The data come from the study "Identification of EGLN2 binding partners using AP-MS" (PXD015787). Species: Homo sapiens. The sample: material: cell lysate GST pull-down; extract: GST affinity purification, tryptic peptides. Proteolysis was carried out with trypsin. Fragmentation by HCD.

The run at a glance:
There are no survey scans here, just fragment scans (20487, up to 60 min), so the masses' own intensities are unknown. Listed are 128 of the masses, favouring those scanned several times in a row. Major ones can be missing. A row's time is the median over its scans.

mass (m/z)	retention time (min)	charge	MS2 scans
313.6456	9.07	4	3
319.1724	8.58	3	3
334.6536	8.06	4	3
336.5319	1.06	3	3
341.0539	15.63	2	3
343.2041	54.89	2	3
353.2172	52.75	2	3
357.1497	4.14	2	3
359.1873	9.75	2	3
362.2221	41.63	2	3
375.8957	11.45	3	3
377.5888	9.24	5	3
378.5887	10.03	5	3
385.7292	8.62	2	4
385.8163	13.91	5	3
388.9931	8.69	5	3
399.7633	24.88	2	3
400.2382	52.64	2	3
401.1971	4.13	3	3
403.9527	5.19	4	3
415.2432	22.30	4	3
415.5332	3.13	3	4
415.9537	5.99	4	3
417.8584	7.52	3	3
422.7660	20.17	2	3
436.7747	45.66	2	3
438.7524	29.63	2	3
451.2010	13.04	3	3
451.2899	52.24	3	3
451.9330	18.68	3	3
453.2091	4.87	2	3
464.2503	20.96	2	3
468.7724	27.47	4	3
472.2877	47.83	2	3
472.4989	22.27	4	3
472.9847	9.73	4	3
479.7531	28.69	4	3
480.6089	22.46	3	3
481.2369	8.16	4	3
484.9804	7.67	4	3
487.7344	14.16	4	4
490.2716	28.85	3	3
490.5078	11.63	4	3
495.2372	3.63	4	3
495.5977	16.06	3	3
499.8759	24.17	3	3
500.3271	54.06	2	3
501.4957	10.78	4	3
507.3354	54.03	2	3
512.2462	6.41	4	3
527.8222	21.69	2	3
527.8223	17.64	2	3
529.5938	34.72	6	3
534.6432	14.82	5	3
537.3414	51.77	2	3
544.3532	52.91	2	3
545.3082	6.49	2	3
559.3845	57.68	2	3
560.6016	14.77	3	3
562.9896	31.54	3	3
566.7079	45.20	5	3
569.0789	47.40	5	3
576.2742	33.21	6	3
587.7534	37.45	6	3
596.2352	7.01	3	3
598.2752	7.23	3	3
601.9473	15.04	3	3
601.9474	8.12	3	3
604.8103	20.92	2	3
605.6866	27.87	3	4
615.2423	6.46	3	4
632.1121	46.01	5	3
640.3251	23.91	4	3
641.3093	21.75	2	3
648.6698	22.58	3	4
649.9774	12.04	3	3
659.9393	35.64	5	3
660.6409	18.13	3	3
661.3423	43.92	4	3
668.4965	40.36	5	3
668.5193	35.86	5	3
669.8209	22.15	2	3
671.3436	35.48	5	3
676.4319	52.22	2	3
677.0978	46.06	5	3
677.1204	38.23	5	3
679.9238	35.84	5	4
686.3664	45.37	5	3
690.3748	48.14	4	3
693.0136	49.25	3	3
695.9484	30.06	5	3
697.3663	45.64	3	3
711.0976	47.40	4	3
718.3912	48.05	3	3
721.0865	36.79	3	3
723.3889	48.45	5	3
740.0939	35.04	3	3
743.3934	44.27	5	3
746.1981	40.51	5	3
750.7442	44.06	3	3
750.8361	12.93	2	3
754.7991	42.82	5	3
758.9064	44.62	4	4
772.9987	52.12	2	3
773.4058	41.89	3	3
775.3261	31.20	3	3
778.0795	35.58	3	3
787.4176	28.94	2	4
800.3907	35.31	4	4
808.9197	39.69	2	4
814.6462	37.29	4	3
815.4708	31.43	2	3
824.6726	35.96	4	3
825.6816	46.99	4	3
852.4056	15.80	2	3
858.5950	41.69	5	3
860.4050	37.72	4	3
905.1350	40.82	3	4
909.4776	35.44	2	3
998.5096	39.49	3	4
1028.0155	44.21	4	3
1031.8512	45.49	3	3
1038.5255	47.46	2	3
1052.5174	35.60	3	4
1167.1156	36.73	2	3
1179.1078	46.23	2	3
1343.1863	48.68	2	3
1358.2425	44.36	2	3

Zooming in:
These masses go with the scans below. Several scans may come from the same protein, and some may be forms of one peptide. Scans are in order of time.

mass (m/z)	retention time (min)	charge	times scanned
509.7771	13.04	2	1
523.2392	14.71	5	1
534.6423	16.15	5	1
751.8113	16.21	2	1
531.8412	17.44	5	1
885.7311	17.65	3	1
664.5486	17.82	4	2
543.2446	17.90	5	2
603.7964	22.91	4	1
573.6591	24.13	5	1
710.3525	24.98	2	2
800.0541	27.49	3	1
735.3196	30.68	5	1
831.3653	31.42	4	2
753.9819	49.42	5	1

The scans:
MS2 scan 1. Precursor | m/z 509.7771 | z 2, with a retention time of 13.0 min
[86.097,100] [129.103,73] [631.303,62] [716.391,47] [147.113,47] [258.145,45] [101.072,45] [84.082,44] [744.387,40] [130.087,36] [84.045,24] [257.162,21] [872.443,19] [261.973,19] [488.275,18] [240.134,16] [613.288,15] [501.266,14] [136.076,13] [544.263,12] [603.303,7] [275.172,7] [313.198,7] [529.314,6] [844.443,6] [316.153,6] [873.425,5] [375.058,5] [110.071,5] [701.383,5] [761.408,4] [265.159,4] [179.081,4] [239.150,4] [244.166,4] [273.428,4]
Likeliest peptide: [Carbamyl]-LRC[Carbamidomethyl]ASIQK [0.85]
Interpreted peaks: 86.097: imm(L/I), 129.103: a1, 631.303: b5, 716.391: a6, 147.113: y1, 258.145: y2-17, 101.072: imm(Q), 84.082: imm(K-17), 744.387: b6, 130.087: y1-17, 84.045: imm(Q-17), 257.162: y2-18, 872.443: b7, 613.288: b5-18, 501.266: precursor-17^2, 544.263: b4, 603.303: a5, 275.172: y2, 313.198: b2, 844.443: y7-18, 316.153: b5^2

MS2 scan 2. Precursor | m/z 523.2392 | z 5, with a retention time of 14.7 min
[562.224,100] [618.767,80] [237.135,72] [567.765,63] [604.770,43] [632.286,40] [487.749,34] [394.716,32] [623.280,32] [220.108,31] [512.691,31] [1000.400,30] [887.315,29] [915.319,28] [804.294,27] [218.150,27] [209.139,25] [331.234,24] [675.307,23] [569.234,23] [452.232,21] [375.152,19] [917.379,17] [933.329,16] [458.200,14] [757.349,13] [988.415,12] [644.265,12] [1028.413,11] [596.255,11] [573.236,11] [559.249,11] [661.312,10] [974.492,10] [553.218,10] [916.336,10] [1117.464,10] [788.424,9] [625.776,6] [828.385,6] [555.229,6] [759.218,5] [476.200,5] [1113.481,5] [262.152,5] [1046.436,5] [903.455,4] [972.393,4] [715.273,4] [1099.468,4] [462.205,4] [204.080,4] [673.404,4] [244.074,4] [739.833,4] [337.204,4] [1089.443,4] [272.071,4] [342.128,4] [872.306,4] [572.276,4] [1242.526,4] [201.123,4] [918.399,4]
Likeliest peptide: VHKEC[Carbamidomethyl]C[Carbamidomethyl]HGDLLEC[Carbamidomethyl]ADDRADLAK [0.99]
Interpreted peaks: 562.224: b9^2, 618.767: b10^2, 237.135: b2, 567.765: y10^2, 632.286: y11^2, 487.749: y9^2, 394.716: y7^2, 623.280: y11-18^2, 218.150: y2, 209.139: a2, 331.234: y3, 675.307: b11^2, 452.232: y8^2, 375.152: b9^3, 458.200: int ADDR, 559.249: y10-17^2, 974.492: y9, 553.218: b9-18^2, 788.424: y7, 476.200: b7^2, 903.455: y8, 673.404: y6, 739.833: b12^2, 337.204: y6^2, 201.123: y2-17

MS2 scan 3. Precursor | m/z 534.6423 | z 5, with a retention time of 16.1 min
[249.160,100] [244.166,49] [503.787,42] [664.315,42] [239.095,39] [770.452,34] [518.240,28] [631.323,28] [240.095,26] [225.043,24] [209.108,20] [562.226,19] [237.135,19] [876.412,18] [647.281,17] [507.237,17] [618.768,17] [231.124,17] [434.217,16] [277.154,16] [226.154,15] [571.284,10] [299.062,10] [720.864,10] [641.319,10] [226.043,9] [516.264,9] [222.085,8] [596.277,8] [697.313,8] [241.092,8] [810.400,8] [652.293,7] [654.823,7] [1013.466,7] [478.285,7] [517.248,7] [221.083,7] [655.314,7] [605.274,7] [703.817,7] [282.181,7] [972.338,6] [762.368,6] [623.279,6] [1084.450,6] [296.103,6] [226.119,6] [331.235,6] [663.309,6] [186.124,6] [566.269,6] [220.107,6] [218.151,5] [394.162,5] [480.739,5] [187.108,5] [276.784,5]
Likeliest peptide: VHKEC[Carbamidomethyl]C[Carbamidomethyl]HGDLLEC[Carbamidomethyl]ADDRAD[Carbamidomethyl]LAK [0.15]; else VHKEC[Carbamidomethyl]C[Carbamidomethyl]HGDLLEC[Carbamidomethyl]AD[Carbamidomethyl]DRADLAK [0.10]; else VHKEC[Carbamidomethyl]C[Carbamidomethyl]HGDLLEC[Carbamidomethyl]ADD[Carbamidomethyl]RADLAK [0.10]
The fragments leave the site open.
Interpreted peaks for the first candidate: 562.226: b9^2, 237.135: b2, 618.768: b10^2, 516.264: y9^2, 596.277: y10^2, 331.235: y3, 218.151: y2, 480.739: y8^2

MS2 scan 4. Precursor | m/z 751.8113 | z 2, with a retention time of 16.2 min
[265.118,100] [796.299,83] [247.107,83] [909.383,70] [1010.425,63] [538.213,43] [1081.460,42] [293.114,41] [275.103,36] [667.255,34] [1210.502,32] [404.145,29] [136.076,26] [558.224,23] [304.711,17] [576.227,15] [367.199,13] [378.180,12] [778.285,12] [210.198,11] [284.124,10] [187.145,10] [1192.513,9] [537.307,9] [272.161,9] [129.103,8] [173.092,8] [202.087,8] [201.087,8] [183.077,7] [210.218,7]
Likeliest peptide: EYEATLEEC[Carbamidomethyl]C[Carbamidomethyl]AK [0.99]
Interpreted peaks: 265.118: a2, 796.299: y6, 909.383: y7, 1010.425: y8, 538.213: y4, 1081.460: y9, 293.114: b2, 275.103: b2-18, 667.255: y5, 1210.502: y10, 404.145: b3-18, 136.076: imm(Y), 576.227: b5-18, 378.180: y3, 778.285: y6-18, 1192.513: y10-18, 129.103: y1-18, 173.092: int AT, 201.087: int EA, 183.077: int EA-18

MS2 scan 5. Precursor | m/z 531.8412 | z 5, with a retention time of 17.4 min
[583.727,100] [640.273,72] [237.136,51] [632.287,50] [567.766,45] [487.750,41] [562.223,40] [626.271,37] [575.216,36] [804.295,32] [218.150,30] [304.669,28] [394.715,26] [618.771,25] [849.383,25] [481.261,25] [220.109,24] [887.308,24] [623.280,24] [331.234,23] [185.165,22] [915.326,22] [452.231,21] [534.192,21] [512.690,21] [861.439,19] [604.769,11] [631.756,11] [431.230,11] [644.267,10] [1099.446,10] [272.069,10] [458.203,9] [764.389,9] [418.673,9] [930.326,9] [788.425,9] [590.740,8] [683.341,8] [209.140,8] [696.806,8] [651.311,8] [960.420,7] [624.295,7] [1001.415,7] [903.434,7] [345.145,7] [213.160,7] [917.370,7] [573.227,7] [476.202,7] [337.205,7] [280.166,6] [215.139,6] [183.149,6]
Compared with scan 2, the neutral mass is about 43.01 Da heavier. The peaks in common include scan 2's y3, y6^2, y7, y7^2, y8^2, y9^2, y10^2 and y11^2. Shifted by that mass, divided by the ion's charge: that scan's b9^2 to 583.727, b10^2 to 640.273, b11^2 to 696.806.
Likeliest peptide: VHK[Carbamyl]EC[Carbamidomethyl]C[Carbamidomethyl]HGDLLEC[Carbamidomethyl]ADDRADLAK [0.70]
Interpreted peaks: 583.727: b9^2, 640.273: b10^2, 237.136: b2, 632.287: y11^2, 567.766: y10^2, 487.750: y9^2, 575.216: b9-17^2, 218.150: y2, 394.715: y7^2, 623.280: y11-18^2, 331.234: y3, 452.231: y8^2, 631.756: b10-17^2, 458.203: int ADDR, 788.425: y7, 209.140: a2, 696.806: b11^2, 337.205: y6^2

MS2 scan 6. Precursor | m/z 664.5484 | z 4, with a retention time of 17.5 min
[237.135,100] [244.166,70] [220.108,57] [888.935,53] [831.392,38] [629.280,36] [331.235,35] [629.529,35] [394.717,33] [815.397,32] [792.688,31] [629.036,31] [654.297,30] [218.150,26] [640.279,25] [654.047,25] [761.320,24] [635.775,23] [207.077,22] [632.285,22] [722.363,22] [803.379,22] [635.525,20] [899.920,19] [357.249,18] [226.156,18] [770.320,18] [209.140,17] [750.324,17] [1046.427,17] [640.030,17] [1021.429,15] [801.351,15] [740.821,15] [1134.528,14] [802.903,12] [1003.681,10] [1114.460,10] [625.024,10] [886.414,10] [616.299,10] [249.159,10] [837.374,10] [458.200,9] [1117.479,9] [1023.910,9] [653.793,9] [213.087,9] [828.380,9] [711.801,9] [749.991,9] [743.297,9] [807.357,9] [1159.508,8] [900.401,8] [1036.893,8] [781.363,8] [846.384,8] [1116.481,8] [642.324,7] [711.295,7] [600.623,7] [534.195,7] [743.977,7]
Likeliest peptide: VHK[Carbamyl]EC[Carbamidomethyl]C[Carbamidomethyl]HGDLLEC[Carbamidomethyl]ADDRADLAK [0.35]
Interpreted peaks: 237.135: b2, 831.392: y15^2, 331.235: y3, 394.717: y7^2, 218.150: y2, 640.279: b10^2, 761.320: b12^2, 632.285: y11^2, 899.920: y16^2, 209.140: a2, 750.324: y19^3 iso1, 1134.528: y10, 886.414: y8-17, 458.200: int ADDR, 1117.479: y10-17, 749.991: y19^3

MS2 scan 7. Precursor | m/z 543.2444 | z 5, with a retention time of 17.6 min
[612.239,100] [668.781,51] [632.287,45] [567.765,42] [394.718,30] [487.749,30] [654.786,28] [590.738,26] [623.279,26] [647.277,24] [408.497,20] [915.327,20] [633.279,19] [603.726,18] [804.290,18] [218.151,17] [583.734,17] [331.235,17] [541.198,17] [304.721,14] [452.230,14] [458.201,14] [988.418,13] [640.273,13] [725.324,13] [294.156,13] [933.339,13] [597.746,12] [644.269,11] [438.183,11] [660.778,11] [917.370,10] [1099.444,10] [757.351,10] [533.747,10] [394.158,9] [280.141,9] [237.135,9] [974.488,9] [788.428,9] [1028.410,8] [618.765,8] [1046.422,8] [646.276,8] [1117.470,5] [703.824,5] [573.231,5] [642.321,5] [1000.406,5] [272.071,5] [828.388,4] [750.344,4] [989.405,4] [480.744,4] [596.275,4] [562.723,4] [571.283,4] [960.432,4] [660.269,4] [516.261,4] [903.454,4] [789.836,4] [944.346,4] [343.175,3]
Likeliest peptide: VHK[Succinyl]EC[Carbamidomethyl]C[Carbamidomethyl]HGDLLEC[Carbamidomethyl]ADDRADLAK [0.35]
Interpreted peaks: 612.239: b9^2, 668.781: b10^2, 632.287: y11^2, 567.765: y10^2, 394.718: y7^2, 487.749: y9^2, 623.279: y11-18^2, 408.497: b9^3, 603.726: b9-17^2, 218.151: y2, 331.235: y3, 452.230: y8^2, 458.201: int ADDR, 725.324: b11^2, 237.135: b2, 974.488: y9, 788.428: y7, 660.269: b10-17^2, 903.454: y8, 789.836: b12^2, 343.175: int DRA

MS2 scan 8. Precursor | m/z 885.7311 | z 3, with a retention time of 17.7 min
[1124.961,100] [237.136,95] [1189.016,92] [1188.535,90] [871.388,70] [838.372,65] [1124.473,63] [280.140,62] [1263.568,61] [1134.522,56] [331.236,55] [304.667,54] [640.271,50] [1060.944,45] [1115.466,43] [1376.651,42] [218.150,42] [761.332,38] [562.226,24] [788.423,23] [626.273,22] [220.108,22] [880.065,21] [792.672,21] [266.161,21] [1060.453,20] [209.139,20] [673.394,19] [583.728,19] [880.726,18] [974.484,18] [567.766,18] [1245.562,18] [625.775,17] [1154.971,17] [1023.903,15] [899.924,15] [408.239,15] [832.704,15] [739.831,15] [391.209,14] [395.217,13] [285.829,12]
Against scan 2, this peptide measures about 43.01 Da heavier. The peaks in common include scan 2's b2, y2, y3, y6, y7, y9 and y10^2. Shifted by that mass, divided by the ion's charge: that scan's b9^2 to 583.728, b10^2 to 640.271, b12^2 to 761.332.
Likeliest peptide: VHK[Carbamyl]EC[Carbamidomethyl]C[Carbamidomethyl]HGDLLEC[Carbamidomethyl]ADDRADLAK [0.55]; else [Carbamyl]-VHKEC[Carbamidomethyl]C[Carbamidomethyl]HGDLLEC[Carbamidomethyl]ADDRADLAK [0.30]
The fragments leave the site open.
Interpreted peaks for the first candidate: 237.136: b2, 1124.473: y19^2, 1263.568: y11, 1134.522: y10, 331.236: y3, 640.271: b10^2, 1060.944: b17-18^2, 1115.466: y19-18^2, 1376.651: y12, 218.150: y2, 761.332: b12^2, 788.423: y7, 880.065: precursor-17^3, 209.139: a2, 673.394: y6, 583.728: b9^2, 974.484: y9, 567.766: y10^2, 1245.562: y11-18, 899.924: y16^2, 408.239: b3, 391.209: b3-17

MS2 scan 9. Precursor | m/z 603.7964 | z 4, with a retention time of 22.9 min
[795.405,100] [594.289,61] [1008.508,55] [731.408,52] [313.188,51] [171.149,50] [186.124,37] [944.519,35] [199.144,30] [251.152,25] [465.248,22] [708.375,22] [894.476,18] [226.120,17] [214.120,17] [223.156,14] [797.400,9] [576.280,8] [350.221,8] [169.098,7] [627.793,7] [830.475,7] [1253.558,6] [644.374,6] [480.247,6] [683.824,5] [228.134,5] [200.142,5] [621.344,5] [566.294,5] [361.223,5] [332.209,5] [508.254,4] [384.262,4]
Likeliest peptide: HLVDEPQNLIKQNC[Carbamidomethyl]DQFE[Carbamidomethyl]K [0.45]; else HLVDEPQNLIKQNC[Carbamidomethyl]DQFEK[Carbamidomethyl] [0.15]; else HLVDEPQNLIKQNC[Carbamidomethyl]D[Carbamidomethyl]QFEK [0.05]; else HLVDEPQNLIK[Carbamidomethyl]QNC[Carbamidomethyl]DQFEK [0.05]
The fragments leave the site open.
Interpreted peaks for the first candidate: 594.289: b5, 251.152: b2, 465.248: b4, 708.375: b12^2, 223.156: a2, 797.400: y12^2, 576.280: b5-18, 350.221: b3, 1253.558: y9, 480.247: y3, 683.824: y10^2, 566.294: a5, 332.209: b3-18

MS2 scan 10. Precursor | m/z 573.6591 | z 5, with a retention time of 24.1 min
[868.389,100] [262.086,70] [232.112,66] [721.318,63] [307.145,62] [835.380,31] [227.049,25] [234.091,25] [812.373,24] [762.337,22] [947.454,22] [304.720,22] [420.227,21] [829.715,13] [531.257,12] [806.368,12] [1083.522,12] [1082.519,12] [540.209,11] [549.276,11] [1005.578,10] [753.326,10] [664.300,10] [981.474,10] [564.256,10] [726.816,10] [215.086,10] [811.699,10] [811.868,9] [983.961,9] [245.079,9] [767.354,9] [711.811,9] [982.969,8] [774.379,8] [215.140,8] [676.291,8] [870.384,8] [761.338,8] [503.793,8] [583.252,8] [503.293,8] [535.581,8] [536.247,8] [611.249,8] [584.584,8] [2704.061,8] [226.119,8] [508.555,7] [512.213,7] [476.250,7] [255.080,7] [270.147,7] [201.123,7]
Likeliest peptide: TC[Carbamidomethyl]VADESHAGC[Carbamidomethyl]EKSLHTLFGDELC[Carbamidomethyl]K [0.99]
Interpreted peaks: 868.389: y7, 262.086: b2, 721.318: y6, 307.145: y2, 835.380: y22^3, 234.091: a2, 947.454: y16^2, 420.227: y3, 531.257: y4-18, 1083.522: y9 iso1, 1082.519: y9, 549.276: y4, 664.300: y5, 981.474: y8, 811.699: y21^3, 245.079: int DE, 982.969: y17^2, 215.140: int TL, 201.123: int SL

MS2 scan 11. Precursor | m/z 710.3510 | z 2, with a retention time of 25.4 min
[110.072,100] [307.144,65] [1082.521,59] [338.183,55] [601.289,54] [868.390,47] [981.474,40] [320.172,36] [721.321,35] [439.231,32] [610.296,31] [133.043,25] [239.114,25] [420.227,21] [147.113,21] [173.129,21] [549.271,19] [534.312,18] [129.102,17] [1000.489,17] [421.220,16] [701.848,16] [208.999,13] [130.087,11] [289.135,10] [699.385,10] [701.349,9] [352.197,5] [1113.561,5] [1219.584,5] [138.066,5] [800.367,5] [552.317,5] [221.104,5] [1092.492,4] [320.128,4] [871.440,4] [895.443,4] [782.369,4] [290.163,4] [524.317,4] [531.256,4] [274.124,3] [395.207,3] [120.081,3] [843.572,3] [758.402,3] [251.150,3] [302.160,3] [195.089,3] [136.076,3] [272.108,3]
Compared with scan 10, the neutral mass is about 1444.57 Da lighter. Recurring here: scan 10's y2, y3, y4, y6, y7, y8 and y9.
Likeliest peptide: SLHTLFGDELC[Carbamidomethyl]K [0.99]
Interpreted peaks: 110.072: imm(H), 307.144: y2, 1082.521: y9, 338.183: b3, 601.289: y10-18^2, 868.390: y7, 981.474: y8, 320.172: b3-18, 721.321: y6, 439.231: b4, 610.296: y10^2, 133.043: imm(C(cam)), 239.114: int HT, 420.227: y3, 147.113: y1, 173.129: a2, 549.271: y4, 534.312: b5-18, 129.102: y1-18, 1000.489: b9, 421.220: b4-18, 701.848: precursor-17^2, 130.087: y1-17, 289.135: y2-18, 699.385: b6, 701.349: precursor-18^2, 352.197: int LHT, 1113.561: b10, 1219.584: y10, 552.317: b5, 221.104: int HT-18, 320.128: int FGD, 871.440: b8, 524.317: a5, 531.256: y4-18, 274.124: int LC[Carbamidomethyl], 120.081: imm(F), 251.150: int LH

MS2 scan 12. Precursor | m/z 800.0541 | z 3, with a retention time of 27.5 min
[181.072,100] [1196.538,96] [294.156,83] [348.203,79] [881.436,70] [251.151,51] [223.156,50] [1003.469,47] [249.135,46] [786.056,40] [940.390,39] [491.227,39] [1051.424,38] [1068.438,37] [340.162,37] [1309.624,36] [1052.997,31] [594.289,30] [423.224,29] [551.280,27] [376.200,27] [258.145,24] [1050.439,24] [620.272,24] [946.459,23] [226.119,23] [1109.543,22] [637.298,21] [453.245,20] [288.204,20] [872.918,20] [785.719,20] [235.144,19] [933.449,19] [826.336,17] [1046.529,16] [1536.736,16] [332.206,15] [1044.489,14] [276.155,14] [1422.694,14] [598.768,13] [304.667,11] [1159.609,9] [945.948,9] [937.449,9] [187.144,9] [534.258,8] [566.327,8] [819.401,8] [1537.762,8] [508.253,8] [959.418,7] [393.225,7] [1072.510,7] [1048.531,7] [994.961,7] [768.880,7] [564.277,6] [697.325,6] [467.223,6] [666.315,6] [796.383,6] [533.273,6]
Likeliest peptide: [Carbamyl]-HLVDEPQNLIKQNC[Carbamidomethyl]DQFEK [0.90]
Interpreted peaks: 181.072: b1, 1196.538: y9, 294.156: b2, 881.436: y14^2, 1003.469: y16^2, 940.390: y7, 1051.424: y8-17, 1068.438: y8, 340.162: int PQN, 1309.624: y10, 1052.997: y17^2, 423.224: y3, 551.280: y4, 258.145: y2-18, 1050.439: y8-18, 226.119: int PQ, 1109.543: y18^2, 637.298: b5, 453.245: int PQNL, 872.918: y14-17^2, 826.336: y6, 1536.736: y12, 1044.489: y17-17^2, 276.155: y2, 1422.694: y11, 598.768: y9^2, 945.948: y15^2, 937.449: y15-17^2, 534.258: y4-17, 566.327: int PQNLI, 508.253: b4, 959.418: b8-17, 393.225: b3, 1072.510: b9-17, 994.961: y16-17^2, 768.880: y12^2, 666.315: y5, 533.273: y4-18

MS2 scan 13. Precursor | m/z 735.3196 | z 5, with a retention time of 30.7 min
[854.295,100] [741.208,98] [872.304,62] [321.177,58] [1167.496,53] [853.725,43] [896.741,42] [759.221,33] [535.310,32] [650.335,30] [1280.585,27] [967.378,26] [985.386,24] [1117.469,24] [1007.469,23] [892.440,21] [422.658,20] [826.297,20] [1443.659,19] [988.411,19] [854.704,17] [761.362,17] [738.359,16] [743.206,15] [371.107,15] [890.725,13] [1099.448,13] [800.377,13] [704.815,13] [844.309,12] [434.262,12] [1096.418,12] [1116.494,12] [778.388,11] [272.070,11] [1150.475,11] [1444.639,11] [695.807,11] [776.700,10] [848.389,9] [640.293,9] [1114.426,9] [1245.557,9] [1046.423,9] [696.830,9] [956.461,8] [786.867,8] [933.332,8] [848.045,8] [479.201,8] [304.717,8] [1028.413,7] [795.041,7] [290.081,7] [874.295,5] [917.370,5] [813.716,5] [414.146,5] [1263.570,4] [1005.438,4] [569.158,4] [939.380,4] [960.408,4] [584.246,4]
Likeliest peptide: EC[Carbamidomethyl]C[Carbamidomethyl]HGDLLEC[Carbamidomethyl]ADDRADLAKYIC[Carbamidomethyl]DNQDTISSK [0.99]
Interpreted peaks: 854.295: b7-18, 741.208: b6-18, 872.304: b7, 321.177: y3, 1167.496: y10, 853.725: y22^3, 896.741: y23^3, 759.221: b6, 535.310: y5, 650.335: y6, 1280.585: y11, 967.378: b8-18, 985.386: b8, 1007.469: y9, 892.440: y8, 1443.659: y12, 761.362: y7-17, 738.359: y19^3, 371.107: b6-18^2, 800.377: y21^3, 844.309: a7, 434.262: y4, 1096.418: b9-18, 778.388: y7, 272.070: b2-18, 1150.475: y10-17, 776.700: y20^3, 1114.426: b9, 290.081: b2, 1263.570: y11-17, 569.158: b4-18, 584.246: y10^2

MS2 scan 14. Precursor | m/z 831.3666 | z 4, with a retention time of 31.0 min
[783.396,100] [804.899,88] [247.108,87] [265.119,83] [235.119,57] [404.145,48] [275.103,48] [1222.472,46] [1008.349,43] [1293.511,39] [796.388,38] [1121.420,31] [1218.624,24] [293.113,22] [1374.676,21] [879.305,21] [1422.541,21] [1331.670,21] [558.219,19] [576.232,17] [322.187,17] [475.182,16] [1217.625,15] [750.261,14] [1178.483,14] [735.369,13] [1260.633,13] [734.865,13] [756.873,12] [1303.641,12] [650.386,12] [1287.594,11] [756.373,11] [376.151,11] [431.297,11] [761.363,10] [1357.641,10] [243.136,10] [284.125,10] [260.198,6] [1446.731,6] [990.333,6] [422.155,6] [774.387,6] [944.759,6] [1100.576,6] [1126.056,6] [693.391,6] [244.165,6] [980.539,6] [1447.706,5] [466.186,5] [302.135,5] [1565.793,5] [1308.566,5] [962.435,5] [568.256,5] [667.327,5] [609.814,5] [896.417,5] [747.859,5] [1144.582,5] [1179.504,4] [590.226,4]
Likeliest peptide: EYEATLEEC[Carbamidomethyl]C[Carbamidomethyl]AK[Carbamyl]DDPHAC[Carbamidomethyl]YSTVFDKLK [0.15]; else EYEATLEEC[Carbamidomethyl]C[Carbamidomethyl]AKDDPHAC[Carbamidomethyl]YSTVFDK[Carbamyl]LK [0.10]
The fragments leave the site open.
Interpreted peaks for the first candidate: 783.396: y13^2, 265.119: a2, 404.145: b3-18, 275.103: b2-18, 293.113: b2, 1331.670: y11, 576.232: b5-18, 475.182: b4-18, 735.369: y12^2 iso1, 1260.633: y10, 734.865: y12^2, 650.386: y5, 284.125: int EAT-18, 260.198: y2, 422.155: b3, 774.387: y13-18^2, 466.186: int PHAC[Carbamidomethyl], 302.135: int EAT, 1565.793: y13, 1308.566: y21^2

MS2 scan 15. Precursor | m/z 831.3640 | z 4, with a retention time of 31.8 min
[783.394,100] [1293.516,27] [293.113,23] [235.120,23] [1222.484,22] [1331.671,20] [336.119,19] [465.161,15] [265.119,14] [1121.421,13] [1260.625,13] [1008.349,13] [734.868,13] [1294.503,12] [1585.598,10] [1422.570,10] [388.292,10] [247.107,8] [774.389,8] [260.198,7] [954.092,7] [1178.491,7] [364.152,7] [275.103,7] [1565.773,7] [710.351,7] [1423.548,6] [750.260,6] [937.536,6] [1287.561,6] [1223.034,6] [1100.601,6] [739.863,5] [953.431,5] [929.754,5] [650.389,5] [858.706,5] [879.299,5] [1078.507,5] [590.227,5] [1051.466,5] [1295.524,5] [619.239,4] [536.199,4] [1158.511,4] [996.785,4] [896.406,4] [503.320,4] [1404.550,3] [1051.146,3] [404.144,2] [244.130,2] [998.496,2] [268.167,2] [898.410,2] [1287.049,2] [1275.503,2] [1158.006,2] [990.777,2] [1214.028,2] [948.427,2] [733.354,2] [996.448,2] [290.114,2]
Likeliest peptide: [Carbamyl]-EYEATLEEC[Carbamidomethyl]C[Carbamidomethyl]AKDDPHAC[Carbamidomethyl]YSTVFDKLK [0.85]
Interpreted peaks: 783.394: y13^2, 293.113: int YE, 235.120: int PH, 1331.671: y11, 336.119: b2, 465.161: b3, 265.119: int YE-28, 1260.625: y10, 734.868: y12^2, 388.292: y3, 774.389: y13-18^2, 260.198: y2, 364.152: int YEA, 275.103: int YE-18, 1565.773: y13, 937.536: y8, 1287.561: y21^2 iso1, 1100.601: y9, 953.431: y24^3, 929.754: y23^3, 650.389: y5, 619.239: b5-18, 536.199: b4, 1158.511: y19^2 iso1, 996.785: y25^3 iso1, 503.320: y4, 244.130: int KD, 1287.049: y21^2, 1158.006: y19^2, 1214.028: y20-17^2, 996.448: y25^3

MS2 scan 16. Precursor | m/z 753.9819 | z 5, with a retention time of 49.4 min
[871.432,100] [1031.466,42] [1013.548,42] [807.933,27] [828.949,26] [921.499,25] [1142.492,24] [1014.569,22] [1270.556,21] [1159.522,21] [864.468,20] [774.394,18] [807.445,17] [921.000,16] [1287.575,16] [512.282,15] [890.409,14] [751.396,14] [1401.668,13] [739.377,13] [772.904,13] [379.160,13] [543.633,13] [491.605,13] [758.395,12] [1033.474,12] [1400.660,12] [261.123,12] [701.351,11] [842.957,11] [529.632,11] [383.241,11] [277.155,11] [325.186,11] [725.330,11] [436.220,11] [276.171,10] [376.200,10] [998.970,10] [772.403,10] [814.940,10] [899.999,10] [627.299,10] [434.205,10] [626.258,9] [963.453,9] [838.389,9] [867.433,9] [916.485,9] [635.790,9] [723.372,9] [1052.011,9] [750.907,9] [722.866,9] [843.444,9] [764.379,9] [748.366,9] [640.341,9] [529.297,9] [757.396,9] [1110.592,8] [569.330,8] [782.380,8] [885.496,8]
Likeliest peptide: FK[Carbamyl]DLGEEHFKGLVLIAFSQYLQQC[Carbamidomethyl]PFDEHVK [0.45]; else [Carbamyl]-FKDLGEEHFKGLVLIAFSQYLQQC[Carbamidomethyl]PFDEHVK [0.25]; else FKDLGEEHFK[Carbamyl]GLVLIAFSQYLQQC[Carbamidomethyl]PFDEHVK [0.10]
The fragments leave the site open.
Interpreted peaks for the first candidate: 871.432: y7, 1031.466: y8, 828.949: b14^2, 921.499: b16^2 iso1, 1142.492: y9-17, 1270.556: y10-17, 1159.522: y9, 921.000: b16^2, 1287.575: y10, 512.282: y4, 1401.668: y11 iso1, 772.904: b13^2 iso1, 379.160: int SQY, 1400.660: y11, 383.241: y3, 277.155: int YL, 725.330: int PFDEHV, 436.220: y7^2, 276.171: int FK, 998.970: y16^2, 772.403: b13^2, 627.299: y5, 434.205: b3, 626.258: int PFDEH, 963.453: y15^2, 635.790: y10-17^2, 723.372: b12^2 iso1, 722.866: b12^2, 782.380: y12^2, 885.496: b15^2

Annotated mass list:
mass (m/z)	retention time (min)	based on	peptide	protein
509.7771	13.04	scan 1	[Carbamyl]-LRC[Carbamidomethyl]ASIQK	ALB of Bos taurus, a contaminant
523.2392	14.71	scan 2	VHKEC[Carbamidomethyl]C[Carbamidomethyl]HGDLLEC[Carbamidomethyl]ADDRADLAK	ALB of Bos taurus, a contaminant
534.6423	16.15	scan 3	VHKEC[Carbamidomethyl]C[Carbamidomethyl]HGDLLEC[Carbamidomethyl]ADDRAD[Carbamidomethyl]LAK (only a guess)	ALB of Bos taurus, a contaminant, if the peptide is right
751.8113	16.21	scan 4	EYEATLEEC[Carbamidomethyl]C[Carbamidomethyl]AK	ALB of Bos taurus, a contaminant
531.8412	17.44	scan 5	VHK[Carbamyl]EC[Carbamidomethyl]C[Carbamidomethyl]HGDLLEC[Carbamidomethyl]ADDRADLAK (uncertain)	ALB of Bos taurus, a contaminant, if the peptide is right
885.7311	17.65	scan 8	VHK[Carbamyl]EC[Carbamidomethyl]C[Carbamidomethyl]HGDLLEC[Carbamidomethyl]ADDRADLAK (site uncertain)	ALB of Bos taurus, a contaminant
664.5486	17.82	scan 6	VHK[Carbamyl]EC[Carbamidomethyl]C[Carbamidomethyl]HGDLLEC[Carbamidomethyl]ADDRADLAK (only a guess)	ALB of Bos taurus, a contaminant, if the peptide is right
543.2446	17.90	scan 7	VHK[Succinyl]EC[Carbamidomethyl]C[Carbamidomethyl]HGDLLEC[Carbamidomethyl]ADDRADLAK (only a guess)	ALB of Bos taurus, a contaminant, if the peptide is right
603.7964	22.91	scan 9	HLVDEPQNLIKQNC[Carbamidomethyl]DQFE[Carbamidomethyl]K (only a guess)	ALB of Bos taurus, a contaminant, if the peptide is right
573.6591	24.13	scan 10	TC[Carbamidomethyl]VADESHAGC[Carbamidomethyl]EKSLHTLFGDELC[Carbamidomethyl]K	ALB of Bos taurus, a contaminant
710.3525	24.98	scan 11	SLHTLFGDELC[Carbamidomethyl]K	ALB of Bos taurus, a contaminant
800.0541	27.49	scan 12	[Carbamyl]-HLVDEPQNLIKQNC[Carbamidomethyl]DQFEK	ALB of Bos taurus, a contaminant
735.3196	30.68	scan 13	EC[Carbamidomethyl]C[Carbamidomethyl]HGDLLEC[Carbamidomethyl]ADDRADLAKYIC[Carbamidomethyl]DNQDTISSK	ALB of Bos taurus, a contaminant
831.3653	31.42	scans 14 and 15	[Carbamyl]-EYEATLEEC[Carbamidomethyl]C[Carbamidomethyl]AKDDPHAC[Carbamidomethyl]YSTVFDKLK	ALB of Bos taurus, a contaminant
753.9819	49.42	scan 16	FK[Carbamyl]DLGEEHFKGLVLIAFSQYLQQC[Carbamidomethyl]PFDEHVK (only a guess)	ALB of Bos taurus, a contaminant, if the peptide is right

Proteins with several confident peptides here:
- Scans 1, 2, 4, 8, 10, 11, 12, 13 and 15: 8 peptides of Albumin (ALB, P02769, Bos taurus), a common contaminant. These scans cover residues 76-100, 221-228, 264-297 and 375-420 of its 607 residues. Scans 3, 5, 6, 7, 9, 14 and 16 may belong here too.